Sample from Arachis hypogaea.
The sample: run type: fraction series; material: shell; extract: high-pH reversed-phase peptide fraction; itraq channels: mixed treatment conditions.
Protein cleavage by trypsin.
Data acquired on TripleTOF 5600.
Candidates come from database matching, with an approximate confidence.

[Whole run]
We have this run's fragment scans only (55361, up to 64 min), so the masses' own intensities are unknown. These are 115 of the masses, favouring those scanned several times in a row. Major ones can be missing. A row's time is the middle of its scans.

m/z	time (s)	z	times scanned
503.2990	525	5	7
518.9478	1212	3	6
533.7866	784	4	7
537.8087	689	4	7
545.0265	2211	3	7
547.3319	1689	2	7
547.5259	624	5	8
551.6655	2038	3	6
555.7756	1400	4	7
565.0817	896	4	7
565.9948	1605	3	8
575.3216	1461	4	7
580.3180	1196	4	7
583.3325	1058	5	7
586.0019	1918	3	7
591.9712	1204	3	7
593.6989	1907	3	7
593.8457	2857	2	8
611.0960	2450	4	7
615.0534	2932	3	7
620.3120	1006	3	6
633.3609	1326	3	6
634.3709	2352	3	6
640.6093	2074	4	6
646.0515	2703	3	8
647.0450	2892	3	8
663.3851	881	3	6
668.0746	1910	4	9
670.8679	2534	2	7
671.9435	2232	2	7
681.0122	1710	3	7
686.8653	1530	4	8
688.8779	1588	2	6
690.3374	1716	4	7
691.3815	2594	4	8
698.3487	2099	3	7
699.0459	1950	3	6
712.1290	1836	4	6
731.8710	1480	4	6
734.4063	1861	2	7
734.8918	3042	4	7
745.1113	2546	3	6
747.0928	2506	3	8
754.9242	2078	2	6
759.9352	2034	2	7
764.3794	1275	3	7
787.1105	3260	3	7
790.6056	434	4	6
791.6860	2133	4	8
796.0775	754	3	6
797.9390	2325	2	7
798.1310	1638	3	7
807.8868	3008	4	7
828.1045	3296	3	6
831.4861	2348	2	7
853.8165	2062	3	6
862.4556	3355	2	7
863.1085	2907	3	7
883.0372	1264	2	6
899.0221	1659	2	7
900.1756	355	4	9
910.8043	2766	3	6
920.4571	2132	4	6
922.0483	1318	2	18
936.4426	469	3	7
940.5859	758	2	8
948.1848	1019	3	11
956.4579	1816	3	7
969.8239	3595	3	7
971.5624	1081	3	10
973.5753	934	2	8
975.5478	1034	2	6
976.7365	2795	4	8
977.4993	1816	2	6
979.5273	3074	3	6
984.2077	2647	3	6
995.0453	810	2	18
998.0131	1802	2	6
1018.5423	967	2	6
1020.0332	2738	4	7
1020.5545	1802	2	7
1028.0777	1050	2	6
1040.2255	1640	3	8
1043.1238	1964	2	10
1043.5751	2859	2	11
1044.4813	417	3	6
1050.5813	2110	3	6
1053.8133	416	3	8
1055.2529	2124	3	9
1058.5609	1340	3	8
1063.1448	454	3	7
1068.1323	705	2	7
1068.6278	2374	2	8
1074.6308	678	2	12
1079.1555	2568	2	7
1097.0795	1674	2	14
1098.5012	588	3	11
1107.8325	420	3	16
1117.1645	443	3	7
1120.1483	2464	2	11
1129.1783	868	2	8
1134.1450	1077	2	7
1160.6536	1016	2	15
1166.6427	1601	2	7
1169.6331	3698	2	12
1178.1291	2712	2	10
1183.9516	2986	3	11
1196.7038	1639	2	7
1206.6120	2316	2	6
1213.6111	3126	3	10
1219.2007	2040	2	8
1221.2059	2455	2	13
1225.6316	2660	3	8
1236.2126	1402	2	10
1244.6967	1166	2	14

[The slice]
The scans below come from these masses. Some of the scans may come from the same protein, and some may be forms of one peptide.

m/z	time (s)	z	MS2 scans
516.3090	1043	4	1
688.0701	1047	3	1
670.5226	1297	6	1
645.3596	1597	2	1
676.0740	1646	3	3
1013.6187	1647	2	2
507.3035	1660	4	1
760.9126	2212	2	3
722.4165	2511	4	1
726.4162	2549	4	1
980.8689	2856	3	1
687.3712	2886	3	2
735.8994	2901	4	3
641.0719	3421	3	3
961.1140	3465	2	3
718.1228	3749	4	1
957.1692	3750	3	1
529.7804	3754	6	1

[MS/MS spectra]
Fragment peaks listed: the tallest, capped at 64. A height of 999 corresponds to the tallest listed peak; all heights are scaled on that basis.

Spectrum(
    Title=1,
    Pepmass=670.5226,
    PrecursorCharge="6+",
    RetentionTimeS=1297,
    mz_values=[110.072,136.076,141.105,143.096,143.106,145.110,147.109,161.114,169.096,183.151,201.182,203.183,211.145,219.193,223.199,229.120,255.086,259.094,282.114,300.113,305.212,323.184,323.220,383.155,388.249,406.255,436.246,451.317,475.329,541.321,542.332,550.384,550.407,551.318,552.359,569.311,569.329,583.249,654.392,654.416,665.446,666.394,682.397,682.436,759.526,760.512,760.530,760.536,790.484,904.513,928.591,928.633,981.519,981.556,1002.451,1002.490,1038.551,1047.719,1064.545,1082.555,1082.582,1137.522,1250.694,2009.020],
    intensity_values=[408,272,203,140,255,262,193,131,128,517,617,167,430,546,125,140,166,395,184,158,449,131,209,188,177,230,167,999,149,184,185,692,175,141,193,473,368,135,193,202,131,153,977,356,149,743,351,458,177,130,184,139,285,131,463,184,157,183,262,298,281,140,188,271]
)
Assignments: 451.317 is y1; 436.246 is b1; 1002.451 is b6; 110.072 is imm H; 136.076 is imm Y; 305.212 is tag ion
Candidates, best first:
- [iTRAQ8plex]-MHADQDYVEDPNQYNHVIIPLK[iTRAQ8plex]PSGPK[iTRAQ8plex]	40%

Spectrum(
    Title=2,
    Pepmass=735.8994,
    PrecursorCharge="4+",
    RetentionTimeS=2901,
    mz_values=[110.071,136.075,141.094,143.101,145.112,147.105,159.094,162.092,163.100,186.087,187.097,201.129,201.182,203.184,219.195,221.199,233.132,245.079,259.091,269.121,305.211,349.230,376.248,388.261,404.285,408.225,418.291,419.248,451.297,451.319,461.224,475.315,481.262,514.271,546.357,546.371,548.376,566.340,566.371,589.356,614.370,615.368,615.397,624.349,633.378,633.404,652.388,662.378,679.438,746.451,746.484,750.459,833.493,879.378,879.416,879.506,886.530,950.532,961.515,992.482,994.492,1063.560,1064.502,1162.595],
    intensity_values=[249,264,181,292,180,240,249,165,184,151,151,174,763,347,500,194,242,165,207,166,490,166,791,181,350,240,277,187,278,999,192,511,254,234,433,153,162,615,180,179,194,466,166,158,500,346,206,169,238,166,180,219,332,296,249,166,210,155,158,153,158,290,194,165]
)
Assignments: 451.319 is y1; 566.340 is y2; 679.438 is y3; 750.459 is y4; 879.506 is y5; 950.532 is y6; 376.248 is b1; 475.315 is b2; 546.357 is b3; 633.378 is b4; 746.484 is b5; 833.493 is b6; 615.368 is b4-H2O; 886.530 is b7-H2O; 305.211 is tag ion
Candidates, best first:
- [iTRAQ8plex]-AVASISAGNDELIGQM[Oxidation]IAEAIDK[iTRAQ8plex]	99%

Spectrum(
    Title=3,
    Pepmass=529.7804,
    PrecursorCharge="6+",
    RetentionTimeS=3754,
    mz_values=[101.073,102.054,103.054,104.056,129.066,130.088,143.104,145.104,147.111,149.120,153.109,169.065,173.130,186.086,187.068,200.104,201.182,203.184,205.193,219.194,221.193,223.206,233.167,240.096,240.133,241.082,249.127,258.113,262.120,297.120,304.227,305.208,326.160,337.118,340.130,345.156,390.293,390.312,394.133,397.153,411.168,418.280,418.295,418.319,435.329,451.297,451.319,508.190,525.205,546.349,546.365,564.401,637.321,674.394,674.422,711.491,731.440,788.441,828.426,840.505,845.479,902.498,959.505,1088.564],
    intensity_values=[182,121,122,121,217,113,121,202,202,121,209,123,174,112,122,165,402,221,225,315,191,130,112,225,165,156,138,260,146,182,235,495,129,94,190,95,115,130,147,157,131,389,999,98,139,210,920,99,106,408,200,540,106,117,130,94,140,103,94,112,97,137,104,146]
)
Assignments: 451.319 is y1; 564.401 is y2; 840.505 is y4; 418.295 is b1; 546.349 is b2; 674.422 is b3; 731.440 is b4; 788.441 is b5; 845.479 is b6; 902.498 is b7; 959.505 is b8; 1088.564 is b9; 262.120 is internal GGF; 345.156 is internal GMVG; 102.054 is imm E; 104.056 is imm M
Candidates, best first:
- [iTRAQ8plex]-LQQGGGGGEQGGFLGMVGSLAQEFLK[iTRAQ8plex]	90%

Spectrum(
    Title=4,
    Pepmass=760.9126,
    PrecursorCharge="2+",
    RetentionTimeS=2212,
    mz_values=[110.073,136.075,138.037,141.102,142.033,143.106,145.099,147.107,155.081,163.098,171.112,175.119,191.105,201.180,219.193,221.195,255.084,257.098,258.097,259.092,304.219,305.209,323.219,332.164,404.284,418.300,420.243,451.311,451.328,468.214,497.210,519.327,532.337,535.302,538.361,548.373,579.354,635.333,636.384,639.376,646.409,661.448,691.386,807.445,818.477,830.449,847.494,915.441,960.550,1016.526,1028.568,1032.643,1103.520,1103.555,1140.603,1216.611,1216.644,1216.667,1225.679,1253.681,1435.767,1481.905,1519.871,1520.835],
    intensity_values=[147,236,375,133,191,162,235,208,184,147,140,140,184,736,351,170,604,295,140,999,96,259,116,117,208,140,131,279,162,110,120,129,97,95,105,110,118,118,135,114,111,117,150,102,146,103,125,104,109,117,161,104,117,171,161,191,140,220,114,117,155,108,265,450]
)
Assignments: 175.119 is y1; 1016.526 is y8; 1103.555 is y9; 418.300 is b1; 1520.835 is precursor; 136.075 is imm Y
Candidates, best first:
- [iTRAQ8plex]-LSMYGITYLR	90%

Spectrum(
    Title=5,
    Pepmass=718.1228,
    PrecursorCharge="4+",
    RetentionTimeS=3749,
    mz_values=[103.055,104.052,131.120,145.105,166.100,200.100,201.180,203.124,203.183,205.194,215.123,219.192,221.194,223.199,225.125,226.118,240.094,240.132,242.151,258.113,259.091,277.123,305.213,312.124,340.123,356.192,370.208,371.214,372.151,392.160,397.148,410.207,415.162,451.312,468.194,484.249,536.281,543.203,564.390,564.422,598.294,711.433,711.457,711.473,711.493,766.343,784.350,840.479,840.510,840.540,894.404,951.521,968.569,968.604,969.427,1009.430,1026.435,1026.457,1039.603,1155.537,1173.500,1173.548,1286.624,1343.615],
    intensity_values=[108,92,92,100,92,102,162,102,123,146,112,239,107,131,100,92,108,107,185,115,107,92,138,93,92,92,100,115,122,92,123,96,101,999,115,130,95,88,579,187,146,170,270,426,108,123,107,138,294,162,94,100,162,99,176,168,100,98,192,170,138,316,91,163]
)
Assignments: 451.312 is y1; 711.473 is y3; 840.510 is y4; 968.569 is y5; 1039.603 is y6; 242.151 is b2; 370.208 is b3; 484.249 is b5; 598.294 is b7; 784.350 is b9; 969.427 is b11; 1026.457 is b12; 1173.548 is b13; 1286.624 is b14; 1343.615 is b15; 840.479 is y13-NH3²⁺; 225.125 is b2-NH3; 410.207 is b4-NH3; 766.343 is b9-H2O; 894.404 is b10-H2O; 1009.430 is b12-NH3; 1155.537 is b13-H2O; 200.100 is internal AQ; 372.151 is internal GGEQ; 104.052 is imm M; 305.213 is tag ion
Candidates, best first:
- LQQGGGGGEQGGFLGMVGSLAQEFLK[iTRAQ8plex]	99%

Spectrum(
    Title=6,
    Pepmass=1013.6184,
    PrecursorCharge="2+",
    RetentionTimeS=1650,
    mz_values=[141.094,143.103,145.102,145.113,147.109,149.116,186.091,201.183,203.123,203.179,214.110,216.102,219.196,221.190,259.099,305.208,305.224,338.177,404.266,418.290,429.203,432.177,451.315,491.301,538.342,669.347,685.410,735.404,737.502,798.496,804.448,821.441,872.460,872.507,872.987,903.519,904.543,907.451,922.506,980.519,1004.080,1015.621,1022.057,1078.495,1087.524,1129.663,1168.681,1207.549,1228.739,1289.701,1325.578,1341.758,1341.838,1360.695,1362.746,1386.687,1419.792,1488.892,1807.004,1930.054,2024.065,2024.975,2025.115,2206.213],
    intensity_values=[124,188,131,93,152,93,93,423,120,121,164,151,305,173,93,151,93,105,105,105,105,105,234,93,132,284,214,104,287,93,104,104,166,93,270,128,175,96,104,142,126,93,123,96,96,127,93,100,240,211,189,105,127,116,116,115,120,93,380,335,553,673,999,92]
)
Assignments: 451.315 is y1; 538.342 is y2; 685.410 is y3; 798.496 is y4; 1289.701 is y8; 737.502 is b1; 1015.621 is b3; 1129.663 is b4; 1228.739 is b5; 1341.838 is b6; 1488.892 is b7
Candidates, best first:
- [iTRAQ8plex]-K[iTRAQ8plex]FMNVIFSK[iTRAQ8plex]	99%

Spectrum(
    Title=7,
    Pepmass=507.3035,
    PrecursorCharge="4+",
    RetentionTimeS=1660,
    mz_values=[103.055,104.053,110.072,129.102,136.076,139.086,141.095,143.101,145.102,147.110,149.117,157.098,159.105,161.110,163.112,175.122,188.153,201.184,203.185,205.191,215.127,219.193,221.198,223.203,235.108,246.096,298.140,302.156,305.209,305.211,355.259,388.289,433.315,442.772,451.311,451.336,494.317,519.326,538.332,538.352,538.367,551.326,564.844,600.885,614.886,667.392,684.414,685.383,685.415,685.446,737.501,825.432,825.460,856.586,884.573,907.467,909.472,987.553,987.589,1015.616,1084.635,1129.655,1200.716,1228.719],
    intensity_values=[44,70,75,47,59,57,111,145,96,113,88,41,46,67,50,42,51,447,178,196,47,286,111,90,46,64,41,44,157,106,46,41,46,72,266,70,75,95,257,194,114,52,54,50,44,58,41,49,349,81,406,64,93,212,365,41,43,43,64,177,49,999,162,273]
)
The same neutral mass as scan 6, at another charge and at about the same time. The peaks in common include that scan's b1, b3, b4, b5, y1, y2 and y3.
Assignments: 451.311 is y1; 538.352 is y2; 685.415 is y3; 737.501 is b1; 884.573 is b2; 1015.616 is b3; 1129.655 is b4; 1228.719 is b5; 667.392 is y3-H2O; 856.586 is a2; 104.053 is imm M; 305.209 is tag ion
Candidates, best first:
- [iTRAQ8plex]-K[iTRAQ8plex]FMNVIFSK[iTRAQ8plex]	99%

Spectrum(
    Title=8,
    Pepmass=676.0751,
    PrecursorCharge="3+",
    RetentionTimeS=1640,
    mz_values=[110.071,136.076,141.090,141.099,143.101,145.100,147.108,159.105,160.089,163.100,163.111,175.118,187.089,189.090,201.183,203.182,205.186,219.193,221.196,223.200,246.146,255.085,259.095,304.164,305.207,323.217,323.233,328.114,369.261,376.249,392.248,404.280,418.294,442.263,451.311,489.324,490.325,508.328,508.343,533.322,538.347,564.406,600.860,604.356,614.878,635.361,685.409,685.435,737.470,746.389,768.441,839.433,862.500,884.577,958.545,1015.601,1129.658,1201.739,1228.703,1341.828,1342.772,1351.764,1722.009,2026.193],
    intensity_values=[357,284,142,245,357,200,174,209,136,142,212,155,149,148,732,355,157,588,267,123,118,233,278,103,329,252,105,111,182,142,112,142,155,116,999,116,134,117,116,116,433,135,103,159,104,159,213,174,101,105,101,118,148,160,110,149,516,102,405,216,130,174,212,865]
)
Same neutral mass as scan 7, at another charge and at about the same time. Recurring here: that scan's b2, b3, b4, b5, y1, y2 and y3.
Assignments: 451.311 is y1; 538.347 is y2; 685.409 is y3; 369.261 is b1²⁺; 884.577 is b2; 1015.601 is b3; 1129.658 is b4; 1228.703 is b5; 614.878 is b5²⁺; 1341.828 is b6
Candidates, best first:
- [iTRAQ8plex]-K[iTRAQ8plex]FMNVIFSK[iTRAQ8plex]	99%

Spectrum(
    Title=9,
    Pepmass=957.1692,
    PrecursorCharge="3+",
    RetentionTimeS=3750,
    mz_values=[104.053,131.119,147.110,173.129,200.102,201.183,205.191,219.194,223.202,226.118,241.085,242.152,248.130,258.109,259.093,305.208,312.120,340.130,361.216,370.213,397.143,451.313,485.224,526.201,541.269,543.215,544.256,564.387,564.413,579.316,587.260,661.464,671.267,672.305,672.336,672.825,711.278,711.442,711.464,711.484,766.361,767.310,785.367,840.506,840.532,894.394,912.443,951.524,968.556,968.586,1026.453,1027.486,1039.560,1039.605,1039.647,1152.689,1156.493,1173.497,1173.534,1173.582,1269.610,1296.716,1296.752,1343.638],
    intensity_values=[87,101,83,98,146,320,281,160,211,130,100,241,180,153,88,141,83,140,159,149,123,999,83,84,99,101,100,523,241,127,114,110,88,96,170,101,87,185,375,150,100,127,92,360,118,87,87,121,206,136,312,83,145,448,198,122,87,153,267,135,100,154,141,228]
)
The same neutral mass as scan 5, in a different charge state and at about the same time. Shared peaks include scan 5's b12, b13, b15, y1, y3, y4, y5 and y6.
Assignments: 451.313 is y1; 564.413 is y2; 711.464 is y3; 840.506 is y4; 968.586 is y5; 1039.605 is y6; 1152.689 is y7; 1296.752 is y9; 242.152 is b2; 370.213 is b3; 541.269 is b6; 1026.453 is b12; 1173.534 is b13; 1343.638 is b15; 766.361 is b9-H2O; 894.394 is b10-H2O; 1156.493 is b13-NH3; 1269.610 is b14-NH3; 200.102 is internal AQ; 258.109 is internal EQ; 104.053 is imm M
Candidates, best first:
- LQQGGGGGEQGGFLGMVGSLAQEFLK[iTRAQ8plex]	99%

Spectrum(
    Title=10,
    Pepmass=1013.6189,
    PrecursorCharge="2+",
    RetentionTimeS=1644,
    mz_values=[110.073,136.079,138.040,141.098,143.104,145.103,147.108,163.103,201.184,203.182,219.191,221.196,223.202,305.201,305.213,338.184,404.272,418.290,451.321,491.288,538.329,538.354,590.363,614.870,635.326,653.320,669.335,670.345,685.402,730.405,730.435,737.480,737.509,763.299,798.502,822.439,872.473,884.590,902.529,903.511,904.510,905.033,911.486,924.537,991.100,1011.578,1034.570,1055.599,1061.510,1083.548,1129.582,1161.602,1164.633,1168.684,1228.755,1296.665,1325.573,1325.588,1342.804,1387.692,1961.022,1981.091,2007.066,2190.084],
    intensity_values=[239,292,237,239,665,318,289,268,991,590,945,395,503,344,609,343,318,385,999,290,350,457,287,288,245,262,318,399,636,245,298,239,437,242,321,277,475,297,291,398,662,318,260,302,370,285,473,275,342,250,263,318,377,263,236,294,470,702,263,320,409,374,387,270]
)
The same precursor as scan 6 and at about the same time. The peaks in common include that scan's b1, b5, y1, y2 and y4.
Assignments: 451.321 is y1; 538.354 is y2; 798.502 is y4; 737.509 is b1; 884.590 is b2; 1228.755 is b5; 614.870 is b5²⁺; 305.213 is tag ion
Candidates, best first:
- [iTRAQ8plex]-K[iTRAQ8plex]FMNVIFSK[iTRAQ8plex]	90%

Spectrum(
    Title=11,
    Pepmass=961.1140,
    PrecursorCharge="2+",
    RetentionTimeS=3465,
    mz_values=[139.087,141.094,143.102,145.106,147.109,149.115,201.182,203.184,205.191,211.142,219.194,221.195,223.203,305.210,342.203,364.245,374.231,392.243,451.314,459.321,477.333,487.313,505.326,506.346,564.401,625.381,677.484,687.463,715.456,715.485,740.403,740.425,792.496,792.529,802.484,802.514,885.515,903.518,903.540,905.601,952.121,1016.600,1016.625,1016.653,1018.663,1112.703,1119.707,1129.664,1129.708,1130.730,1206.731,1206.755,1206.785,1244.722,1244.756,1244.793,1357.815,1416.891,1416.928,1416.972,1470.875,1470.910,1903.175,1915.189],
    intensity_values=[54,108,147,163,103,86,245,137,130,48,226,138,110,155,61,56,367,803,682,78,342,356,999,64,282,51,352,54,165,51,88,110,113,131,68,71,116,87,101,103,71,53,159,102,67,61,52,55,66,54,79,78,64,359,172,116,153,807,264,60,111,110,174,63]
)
Assignments: 451.314 is y1; 564.401 is y2; 677.484 is y3; 905.601 is y5; 1018.663 is y6; 1119.707 is y7; 1206.755 is y8; 1416.891 is y10; 392.243 is b1; 505.326 is b2; 715.456 is b4; 802.484 is b5; 903.540 is b6; 1016.625 is b7; 1129.708 is b8; 1357.815 is b10; 1470.910 is b11; 487.313 is b2-H2O; 364.245 is a1; 477.333 is a2; 687.463 is a4; 211.142 is internal LP; 342.203 is internal LID; 305.210 is tag ion
Candidates, best first:
- [iTRAQ8plex]-SLPLSTLIDILK[iTRAQ8plex]	99%

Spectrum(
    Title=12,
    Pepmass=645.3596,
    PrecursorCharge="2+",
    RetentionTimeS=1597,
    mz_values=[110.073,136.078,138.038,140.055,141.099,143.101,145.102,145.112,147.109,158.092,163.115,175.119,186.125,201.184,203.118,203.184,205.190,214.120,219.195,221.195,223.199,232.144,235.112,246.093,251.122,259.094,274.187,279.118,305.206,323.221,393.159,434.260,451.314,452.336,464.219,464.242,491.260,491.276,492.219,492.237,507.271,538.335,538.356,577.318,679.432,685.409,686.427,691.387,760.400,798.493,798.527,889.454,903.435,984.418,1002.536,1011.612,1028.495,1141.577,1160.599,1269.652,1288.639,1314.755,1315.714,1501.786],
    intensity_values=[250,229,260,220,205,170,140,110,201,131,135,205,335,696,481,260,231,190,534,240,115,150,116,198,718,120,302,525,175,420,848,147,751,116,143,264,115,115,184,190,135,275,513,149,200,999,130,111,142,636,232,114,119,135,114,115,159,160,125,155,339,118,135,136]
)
Against scan 7, the neutral mass is about 736.48 Da lighter. The peaks in common include scan 7's y1, y2 and y3.
Assignments: 451.314 is y1; 538.356 is y2; 685.409 is y3; 798.493 is y4; 1011.612 is y6; 279.118 is b2; 393.159 is b3; 492.219 is b4; 251.122 is a2
Candidates, best first:
- FMNVIFSK[iTRAQ8plex]	99%

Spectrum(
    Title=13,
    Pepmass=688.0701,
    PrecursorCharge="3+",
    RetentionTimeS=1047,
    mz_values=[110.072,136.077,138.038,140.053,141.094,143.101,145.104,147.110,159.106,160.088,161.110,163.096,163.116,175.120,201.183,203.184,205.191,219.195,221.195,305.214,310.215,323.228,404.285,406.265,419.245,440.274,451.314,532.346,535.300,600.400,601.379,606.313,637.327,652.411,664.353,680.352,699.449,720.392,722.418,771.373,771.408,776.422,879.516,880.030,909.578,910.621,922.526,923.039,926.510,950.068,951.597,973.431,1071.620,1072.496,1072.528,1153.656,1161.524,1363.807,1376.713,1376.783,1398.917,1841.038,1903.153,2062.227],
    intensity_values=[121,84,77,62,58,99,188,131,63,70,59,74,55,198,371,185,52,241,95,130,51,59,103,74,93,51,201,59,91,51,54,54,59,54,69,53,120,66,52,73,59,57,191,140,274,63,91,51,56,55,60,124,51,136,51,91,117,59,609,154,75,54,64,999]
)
Assignments: 175.120 is y1; 699.449 is y6; 909.578 is y8; 1398.917 is y10; 406.265 is b1; 535.300 is b2; 664.353 is b3; 1153.656 is b5; 1363.807 is b7; 305.214 is tag ion
Candidates, best first:
- [iTRAQ8plex]-TEEGK[iTRAQ8plex]PLVLNVVR	90%

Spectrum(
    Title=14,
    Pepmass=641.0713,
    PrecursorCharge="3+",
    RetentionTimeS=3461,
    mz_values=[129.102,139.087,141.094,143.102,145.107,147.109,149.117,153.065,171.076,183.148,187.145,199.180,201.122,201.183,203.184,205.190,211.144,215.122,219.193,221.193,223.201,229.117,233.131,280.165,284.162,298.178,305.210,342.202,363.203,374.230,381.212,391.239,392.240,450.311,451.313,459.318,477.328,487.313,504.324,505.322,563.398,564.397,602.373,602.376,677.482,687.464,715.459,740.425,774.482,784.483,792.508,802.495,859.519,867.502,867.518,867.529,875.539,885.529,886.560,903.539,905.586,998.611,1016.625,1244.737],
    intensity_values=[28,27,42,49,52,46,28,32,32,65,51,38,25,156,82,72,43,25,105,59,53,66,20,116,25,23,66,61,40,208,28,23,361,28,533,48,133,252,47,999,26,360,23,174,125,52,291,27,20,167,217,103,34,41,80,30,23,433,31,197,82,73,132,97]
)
Same neutral mass as scan 11, in a different charge state and at about the same time. The peaks in common include scan 11's b4, b5, b6, b7, y1, y2, y3 and y5.
Assignments: 451.313 is y1; 564.397 is y2; 677.482 is y3; 792.508 is y4; 905.586 is y5; 392.240 is b1; 505.322 is b2; 602.376 is b3; 715.459 is b4; 802.495 is b5; 903.539 is b6; 1016.625 is b7; 1244.737 is b9; 487.313 is b2-H2O; 784.483 is b5-H2O; 885.529 is b6-H2O; 998.611 is b7-H2O; 477.328 is a2; 687.464 is a4; 875.539 is a6; 183.148 is internal LP-CO; 201.122 is internal LS; 211.144 is internal LP; 229.117 is internal ID; 342.202 is internal LID; 305.210 is tag ion
Candidates, best first:
- [iTRAQ8plex]-SLPLSTLIDILK[iTRAQ8plex]	99%

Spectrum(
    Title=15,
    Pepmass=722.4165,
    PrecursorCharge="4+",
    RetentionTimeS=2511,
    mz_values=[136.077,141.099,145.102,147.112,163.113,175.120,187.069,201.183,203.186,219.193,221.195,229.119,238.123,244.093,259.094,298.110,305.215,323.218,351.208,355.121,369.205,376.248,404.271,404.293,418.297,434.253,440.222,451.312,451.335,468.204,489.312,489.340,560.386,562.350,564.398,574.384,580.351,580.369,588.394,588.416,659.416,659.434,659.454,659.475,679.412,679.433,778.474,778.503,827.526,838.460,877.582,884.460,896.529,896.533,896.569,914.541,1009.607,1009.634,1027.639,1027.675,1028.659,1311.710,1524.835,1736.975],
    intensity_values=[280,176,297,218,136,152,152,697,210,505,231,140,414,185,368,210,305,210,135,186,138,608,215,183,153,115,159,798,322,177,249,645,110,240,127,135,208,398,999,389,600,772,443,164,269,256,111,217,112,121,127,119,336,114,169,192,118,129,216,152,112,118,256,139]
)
Assignments: 451.312 is y1; 580.369 is y2; 679.433 is y3; 778.503 is y4; 877.582 is y5; 838.460 is y13²⁺; 376.248 is b1; 489.340 is b2; 588.394 is b3; 659.434 is b4; 827.526 is b6; 1027.639 is b8; 562.350 is y2-H2O; 896.533 is b7-H2O; 1009.634 is b8-H2O
Candidates, best first:
- [iTRAQ8plex]-ALVAPASLIAQNAGIEGEVVVEK[iTRAQ8plex]	99%

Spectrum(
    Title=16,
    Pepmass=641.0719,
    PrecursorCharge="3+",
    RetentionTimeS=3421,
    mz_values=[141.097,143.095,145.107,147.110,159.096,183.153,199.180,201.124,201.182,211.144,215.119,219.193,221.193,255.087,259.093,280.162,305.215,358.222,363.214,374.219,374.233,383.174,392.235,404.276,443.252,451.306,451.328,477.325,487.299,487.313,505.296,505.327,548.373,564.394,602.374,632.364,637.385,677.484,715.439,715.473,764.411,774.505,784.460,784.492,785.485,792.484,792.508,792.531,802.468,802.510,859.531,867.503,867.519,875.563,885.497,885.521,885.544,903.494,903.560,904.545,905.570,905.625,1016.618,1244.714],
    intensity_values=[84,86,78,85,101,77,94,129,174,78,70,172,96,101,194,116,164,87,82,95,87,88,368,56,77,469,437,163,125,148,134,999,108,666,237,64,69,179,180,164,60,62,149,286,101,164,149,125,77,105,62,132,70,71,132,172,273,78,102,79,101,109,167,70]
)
Same precursor as scan 14. Recurring here: that scan's b3, b4, b5, b6, b7, y2, y3 and y4.
Assignments: 564.394 is y2; 677.484 is y3; 792.508 is y4; 505.327 is b2; 602.374 is b3; 715.473 is b4; 802.510 is b5; 903.560 is b6; 1016.618 is b7; 774.505 is y4-H2O; 487.313 is b2-H2O; 784.492 is b5-H2O; 885.544 is b6-H2O; 477.325 is a2; 443.252 is internal TLID
Candidates, best first:
- [iTRAQ8plex]-SLPLSTLIDILK[iTRAQ8plex]	99%

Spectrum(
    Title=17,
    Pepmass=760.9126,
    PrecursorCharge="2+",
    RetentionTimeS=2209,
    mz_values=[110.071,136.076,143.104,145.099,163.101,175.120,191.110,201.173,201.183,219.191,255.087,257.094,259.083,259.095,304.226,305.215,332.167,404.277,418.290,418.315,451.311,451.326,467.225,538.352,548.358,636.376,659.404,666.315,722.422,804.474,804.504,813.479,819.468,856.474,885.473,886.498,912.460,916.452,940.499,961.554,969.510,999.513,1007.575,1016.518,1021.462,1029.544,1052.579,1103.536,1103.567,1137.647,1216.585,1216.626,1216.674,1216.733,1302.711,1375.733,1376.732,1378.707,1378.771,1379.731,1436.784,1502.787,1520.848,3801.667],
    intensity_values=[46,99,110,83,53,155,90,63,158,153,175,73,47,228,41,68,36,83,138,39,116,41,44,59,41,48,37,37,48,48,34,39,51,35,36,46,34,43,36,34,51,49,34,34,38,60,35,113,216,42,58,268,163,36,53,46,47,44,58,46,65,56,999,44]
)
The same precursor as scan 4 and at about the same time. The peaks in common include scan 4's b1, y1, y8 and y9.
Assignments: 175.120 is y1; 722.422 is y6; 885.473 is y7; 1016.518 is y8; 1103.567 is y9; 418.290 is b1; 636.376 is b3; 999.513 is y8-NH3; 1052.579 is b7-H2O; 1520.848 is precursor; 136.076 is imm Y; 305.215 is tag ion
Candidates, best first:
- [iTRAQ8plex]-LSMYGITYLR	98%

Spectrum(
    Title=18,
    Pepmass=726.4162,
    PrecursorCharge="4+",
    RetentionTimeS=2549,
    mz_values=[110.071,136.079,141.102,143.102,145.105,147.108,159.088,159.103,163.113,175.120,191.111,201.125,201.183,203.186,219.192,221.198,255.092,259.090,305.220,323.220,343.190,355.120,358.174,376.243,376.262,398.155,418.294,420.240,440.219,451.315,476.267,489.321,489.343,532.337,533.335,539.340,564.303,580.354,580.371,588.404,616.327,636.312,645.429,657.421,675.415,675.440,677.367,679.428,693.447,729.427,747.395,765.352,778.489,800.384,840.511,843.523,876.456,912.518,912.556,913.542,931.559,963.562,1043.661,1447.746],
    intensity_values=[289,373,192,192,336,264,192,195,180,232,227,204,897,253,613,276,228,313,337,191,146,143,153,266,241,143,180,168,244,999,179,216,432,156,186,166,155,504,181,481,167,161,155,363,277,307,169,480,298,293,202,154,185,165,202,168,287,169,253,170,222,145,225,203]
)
Assignments: 451.315 is y1; 580.354 is y2; 679.428 is y3; 778.489 is y4; 376.243 is b1; 489.343 is b2; 588.404 is b3; 843.523 is b6; 1043.661 is b8; 912.556 is b7-H2O
Candidates, best first:
- [iTRAQ8plex]-ALVAP[Oxidation]ASLIAQNAGIEGEVVVEK[iTRAQ8plex]	25%

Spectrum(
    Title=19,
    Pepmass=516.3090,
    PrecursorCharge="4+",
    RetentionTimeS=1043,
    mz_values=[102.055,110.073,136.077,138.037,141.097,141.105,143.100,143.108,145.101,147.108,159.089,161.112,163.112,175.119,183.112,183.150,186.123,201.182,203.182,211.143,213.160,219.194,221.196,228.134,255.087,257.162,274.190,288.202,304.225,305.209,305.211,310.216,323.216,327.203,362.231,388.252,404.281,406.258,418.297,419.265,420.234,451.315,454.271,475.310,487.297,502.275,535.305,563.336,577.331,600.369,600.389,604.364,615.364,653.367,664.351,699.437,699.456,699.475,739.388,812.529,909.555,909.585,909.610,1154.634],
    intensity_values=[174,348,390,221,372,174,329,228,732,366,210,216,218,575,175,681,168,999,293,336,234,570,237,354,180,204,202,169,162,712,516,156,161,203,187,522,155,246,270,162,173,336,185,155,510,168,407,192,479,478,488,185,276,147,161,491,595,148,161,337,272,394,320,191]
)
Same neutral mass as scan 13, at another charge and at about the same time. The peaks in common include that scan's b1, b2, b3, y1, y6 and y8.
Assignments: 175.119 is y1; 274.190 is y2; 487.297 is y4; 600.389 is y5; 699.456 is y6; 812.529 is y7; 909.585 is y8; 406.258 is b1; 535.305 is b2; 664.351 is b3; 577.331 is b5²⁺; 257.162 is y2-NH3; 327.203 is internal VLN; 102.055 is imm E; 305.211 is tag ion
Candidates, best first:
- [iTRAQ8plex]-TEEGK[iTRAQ8plex]PLVLNVVR	99%

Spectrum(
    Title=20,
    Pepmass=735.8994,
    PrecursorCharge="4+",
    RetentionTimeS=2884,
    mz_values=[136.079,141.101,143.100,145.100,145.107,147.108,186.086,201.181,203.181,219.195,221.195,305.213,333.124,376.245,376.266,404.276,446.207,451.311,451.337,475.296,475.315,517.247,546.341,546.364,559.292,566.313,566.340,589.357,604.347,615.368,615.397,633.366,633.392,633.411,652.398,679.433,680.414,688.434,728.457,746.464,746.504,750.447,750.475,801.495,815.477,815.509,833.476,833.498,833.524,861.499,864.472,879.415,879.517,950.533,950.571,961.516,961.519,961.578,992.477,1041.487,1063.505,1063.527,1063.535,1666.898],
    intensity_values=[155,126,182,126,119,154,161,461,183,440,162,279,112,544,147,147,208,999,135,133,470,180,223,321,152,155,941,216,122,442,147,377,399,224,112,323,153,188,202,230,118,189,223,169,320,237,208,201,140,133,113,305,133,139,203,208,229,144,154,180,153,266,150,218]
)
Same precursor as scan 2 and at about the same time. The peaks in common include that scan's b4, b6, y1, y2, y3, y4, y5 and y6.
Assignments: 451.311 is y1; 566.340 is y2; 679.433 is y3; 750.475 is y4; 879.517 is y5; 950.533 is y6; 376.245 is b1; 475.315 is b2; 546.364 is b3; 633.392 is b4; 746.464 is b5; 833.498 is b6; 961.578 is b8; 861.499 is y5-H2O; 615.368 is b4-H2O; 728.457 is b5-H2O; 815.477 is b6-H2O; 186.086 is internal GQ; 446.207 is internal IGQM[Oxidation]; 305.213 is tag ion
Candidates, best first:
- [iTRAQ8plex]-AVASISAGNDELIGQM[Oxidation]IAEAIDK[iTRAQ8plex]	99%

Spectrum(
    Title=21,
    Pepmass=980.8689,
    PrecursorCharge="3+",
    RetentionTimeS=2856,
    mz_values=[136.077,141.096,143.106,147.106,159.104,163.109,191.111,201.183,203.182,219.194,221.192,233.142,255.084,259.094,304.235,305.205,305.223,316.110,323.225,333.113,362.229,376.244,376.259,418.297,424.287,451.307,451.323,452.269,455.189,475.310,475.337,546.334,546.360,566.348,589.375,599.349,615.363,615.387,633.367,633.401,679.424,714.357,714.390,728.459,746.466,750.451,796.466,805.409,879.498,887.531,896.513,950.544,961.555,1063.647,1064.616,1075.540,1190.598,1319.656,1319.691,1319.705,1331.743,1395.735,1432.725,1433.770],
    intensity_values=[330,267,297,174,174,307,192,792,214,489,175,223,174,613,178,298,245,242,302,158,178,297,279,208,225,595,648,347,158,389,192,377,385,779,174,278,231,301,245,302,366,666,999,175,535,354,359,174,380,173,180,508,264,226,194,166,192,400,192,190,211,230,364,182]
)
The same neutral mass as scan 2, in a different charge state. Shared peaks include scan 2's b2, b3, y1, y2, y3, y4, y5 and y6.
Assignments: 451.323 is y1; 566.348 is y2; 679.424 is y3; 750.451 is y4; 879.498 is y5; 950.544 is y6; 1063.647 is y7; 1395.735 is y10; 376.244 is b1; 475.310 is b2; 546.360 is b3; 746.466 is b5; 961.555 is b8; 1319.691 is b11; 1432.725 is b12; 1331.743 is y10-CH4SO; 615.387 is b4-H2O; 728.459 is b5-H2O
Candidates, best first:
- [iTRAQ8plex]-AVASISAGNDELIGQM[Oxidation]IAEAIDK[iTRAQ8plex]	99%

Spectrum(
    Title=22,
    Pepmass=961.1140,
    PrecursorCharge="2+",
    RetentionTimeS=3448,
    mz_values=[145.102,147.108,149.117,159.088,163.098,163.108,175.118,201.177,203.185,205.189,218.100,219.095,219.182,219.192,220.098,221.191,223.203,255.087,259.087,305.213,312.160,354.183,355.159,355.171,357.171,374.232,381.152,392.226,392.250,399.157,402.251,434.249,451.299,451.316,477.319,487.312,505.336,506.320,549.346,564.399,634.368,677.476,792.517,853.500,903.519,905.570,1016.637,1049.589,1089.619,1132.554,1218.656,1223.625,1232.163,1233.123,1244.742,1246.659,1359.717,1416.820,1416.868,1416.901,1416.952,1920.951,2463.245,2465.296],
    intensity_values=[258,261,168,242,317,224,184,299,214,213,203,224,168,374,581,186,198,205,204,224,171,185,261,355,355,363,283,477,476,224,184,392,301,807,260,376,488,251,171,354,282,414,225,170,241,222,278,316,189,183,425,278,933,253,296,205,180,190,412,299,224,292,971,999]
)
The same precursor as scan 11 and at about the same time. Shared peaks include that scan's b1, b2, b7, y1, y2, y3 and y10.
Assignments: 451.316 is y1; 564.399 is y2; 677.476 is y3; 792.517 is y4; 1416.901 is y10; 392.250 is b1; 505.336 is b2; 1016.637 is b7; 1244.742 is b9; 487.312 is b2-H2O; 305.213 is tag ion
Candidates, best first:
- [iTRAQ8plex]-SLPLSTLIDILK[iTRAQ8plex]	99%

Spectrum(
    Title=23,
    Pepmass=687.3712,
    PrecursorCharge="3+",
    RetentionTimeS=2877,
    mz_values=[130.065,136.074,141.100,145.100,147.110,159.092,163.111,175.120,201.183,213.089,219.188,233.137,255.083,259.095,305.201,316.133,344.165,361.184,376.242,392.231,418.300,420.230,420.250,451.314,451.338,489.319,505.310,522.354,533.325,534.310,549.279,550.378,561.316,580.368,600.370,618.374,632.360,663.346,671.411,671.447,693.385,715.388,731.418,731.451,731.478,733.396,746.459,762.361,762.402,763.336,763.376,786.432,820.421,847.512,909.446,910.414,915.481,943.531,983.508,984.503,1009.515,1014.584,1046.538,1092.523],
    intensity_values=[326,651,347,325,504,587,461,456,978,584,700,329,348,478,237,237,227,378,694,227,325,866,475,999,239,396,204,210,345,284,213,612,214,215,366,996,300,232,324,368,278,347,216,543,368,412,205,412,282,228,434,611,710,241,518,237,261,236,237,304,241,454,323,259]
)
Assignments: 175.120 is y1; 671.411 is y7; 786.432 is y8; 915.481 is y9; 1046.538 is y10; 376.242 is b1; 618.374 is b3; 731.451 is b4; 943.531 is b6; 1014.584 is b7; 600.370 is b3-H2O
Candidates, best first:
- [iTRAQ8plex]-AIELPDAMEN[Deamidated]AGAALIR	99%

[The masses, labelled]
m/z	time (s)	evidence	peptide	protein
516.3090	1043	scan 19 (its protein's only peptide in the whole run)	[iTRAQ8plex]-TEEGK[iTRAQ8plex]PLVLNVVR	a variant or close relative of Aspartate aminotransferase (A0A445B4C1) (rests on one peptide)
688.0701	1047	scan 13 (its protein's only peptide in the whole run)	[iTRAQ8plex]-TEEGK[iTRAQ8plex]PLVLNVVR	a variant or close relative of Aspartate aminotransferase (A0A445B4C1) (rests on one peptide)
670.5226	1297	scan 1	[iTRAQ8plex]-MHADQDYVEDPNQYNHVIIPLK[iTRAQ8plex]PSGPK[iTRAQ8plex] (only a guess)	Beta-amylase (A0A445A5U4), if the peptide is right
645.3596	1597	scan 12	FMNVIFSK[iTRAQ8plex]	Peptidase C14 caspase domain-containing protein (A0A445AYU9)
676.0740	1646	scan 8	[iTRAQ8plex]-K[iTRAQ8plex]FMNVIFSK[iTRAQ8plex]	Peptidase C14 caspase domain-containing protein (A0A445AYU9)
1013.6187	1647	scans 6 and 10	[iTRAQ8plex]-K[iTRAQ8plex]FMNVIFSK[iTRAQ8plex]	Peptidase C14 caspase domain-containing protein (A0A445AYU9)
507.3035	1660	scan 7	[iTRAQ8plex]-K[iTRAQ8plex]FMNVIFSK[iTRAQ8plex]	Peptidase C14 caspase domain-containing protein (A0A445AYU9)
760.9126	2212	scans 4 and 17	[iTRAQ8plex]-LSMYGITYLR	Beta-amylase (A0A445A5U4)
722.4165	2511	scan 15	[iTRAQ8plex]-ALVAPASLIAQNAGIEGEVVVEK[iTRAQ8plex]	RuBisCO large subunit-binding protein subunit alpha (A0A445E4X3)
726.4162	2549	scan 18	[iTRAQ8plex]-ALVAP[Oxidation]ASLIAQNAGIEGEVVVEK[iTRAQ8plex] (only a guess)	RuBisCO large subunit-binding protein subunit alpha (A0A445E4X3), if the peptide is right
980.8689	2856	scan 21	[iTRAQ8plex]-AVASISAGNDELIGQM[Oxidation]IAEAIDK[iTRAQ8plex]	RuBisCO large subunit-binding protein subunit alpha (A0A445E4X3)
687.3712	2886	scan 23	[iTRAQ8plex]-AIELPDAMEN[Deamidated]AGAALIR	RuBisCO large subunit-binding protein subunit alpha (A0A445E4X3)
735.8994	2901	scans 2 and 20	[iTRAQ8plex]-AVASISAGNDELIGQM[Oxidation]IAEAIDK[iTRAQ8plex]	RuBisCO large subunit-binding protein subunit alpha (A0A445E4X3)
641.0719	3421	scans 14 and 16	[iTRAQ8plex]-SLPLSTLIDILK[iTRAQ8plex]	Peptidase C14 caspase domain-containing protein (A0A445AYU9)
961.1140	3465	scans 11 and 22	[iTRAQ8plex]-SLPLSTLIDILK[iTRAQ8plex]	Peptidase C14 caspase domain-containing protein (A0A445AYU9)
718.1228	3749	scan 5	LQQGGGGGEQGGFLGMVGSLAQEFLK[iTRAQ8plex]	Peptidase C14 caspase domain-containing protein (A0A445AYU9)
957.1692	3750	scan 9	LQQGGGGGEQGGFLGMVGSLAQEFLK[iTRAQ8plex]	Peptidase C14 caspase domain-containing protein (A0A445AYU9)
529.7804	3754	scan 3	[iTRAQ8plex]-LQQGGGGGEQGGFLGMVGSLAQEFLK[iTRAQ8plex]	Peptidase C14 caspase domain-containing protein (A0A445AYU9)

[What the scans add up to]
- Scans 2, 15, 20, 21 and 23: 3 peptides of RuBisCO large subunit-binding protein subunit alpha (Ahy_A03g016918, A0A445E4X3). These scans cover residues 175-191, 262-284 and 564-586 of its 658 residues. Scan 18 may belong here too.
- Scans 3, 5, 6, 7, 8, 9, 10, 11, 12, 14, 16 and 22: 4 peptides of Peptidase C14 caspase domain-containing protein (Ahy_B01g056446, A0A445AYU9). These scans cover residues 227-238 and 269-303 of its 421 residues.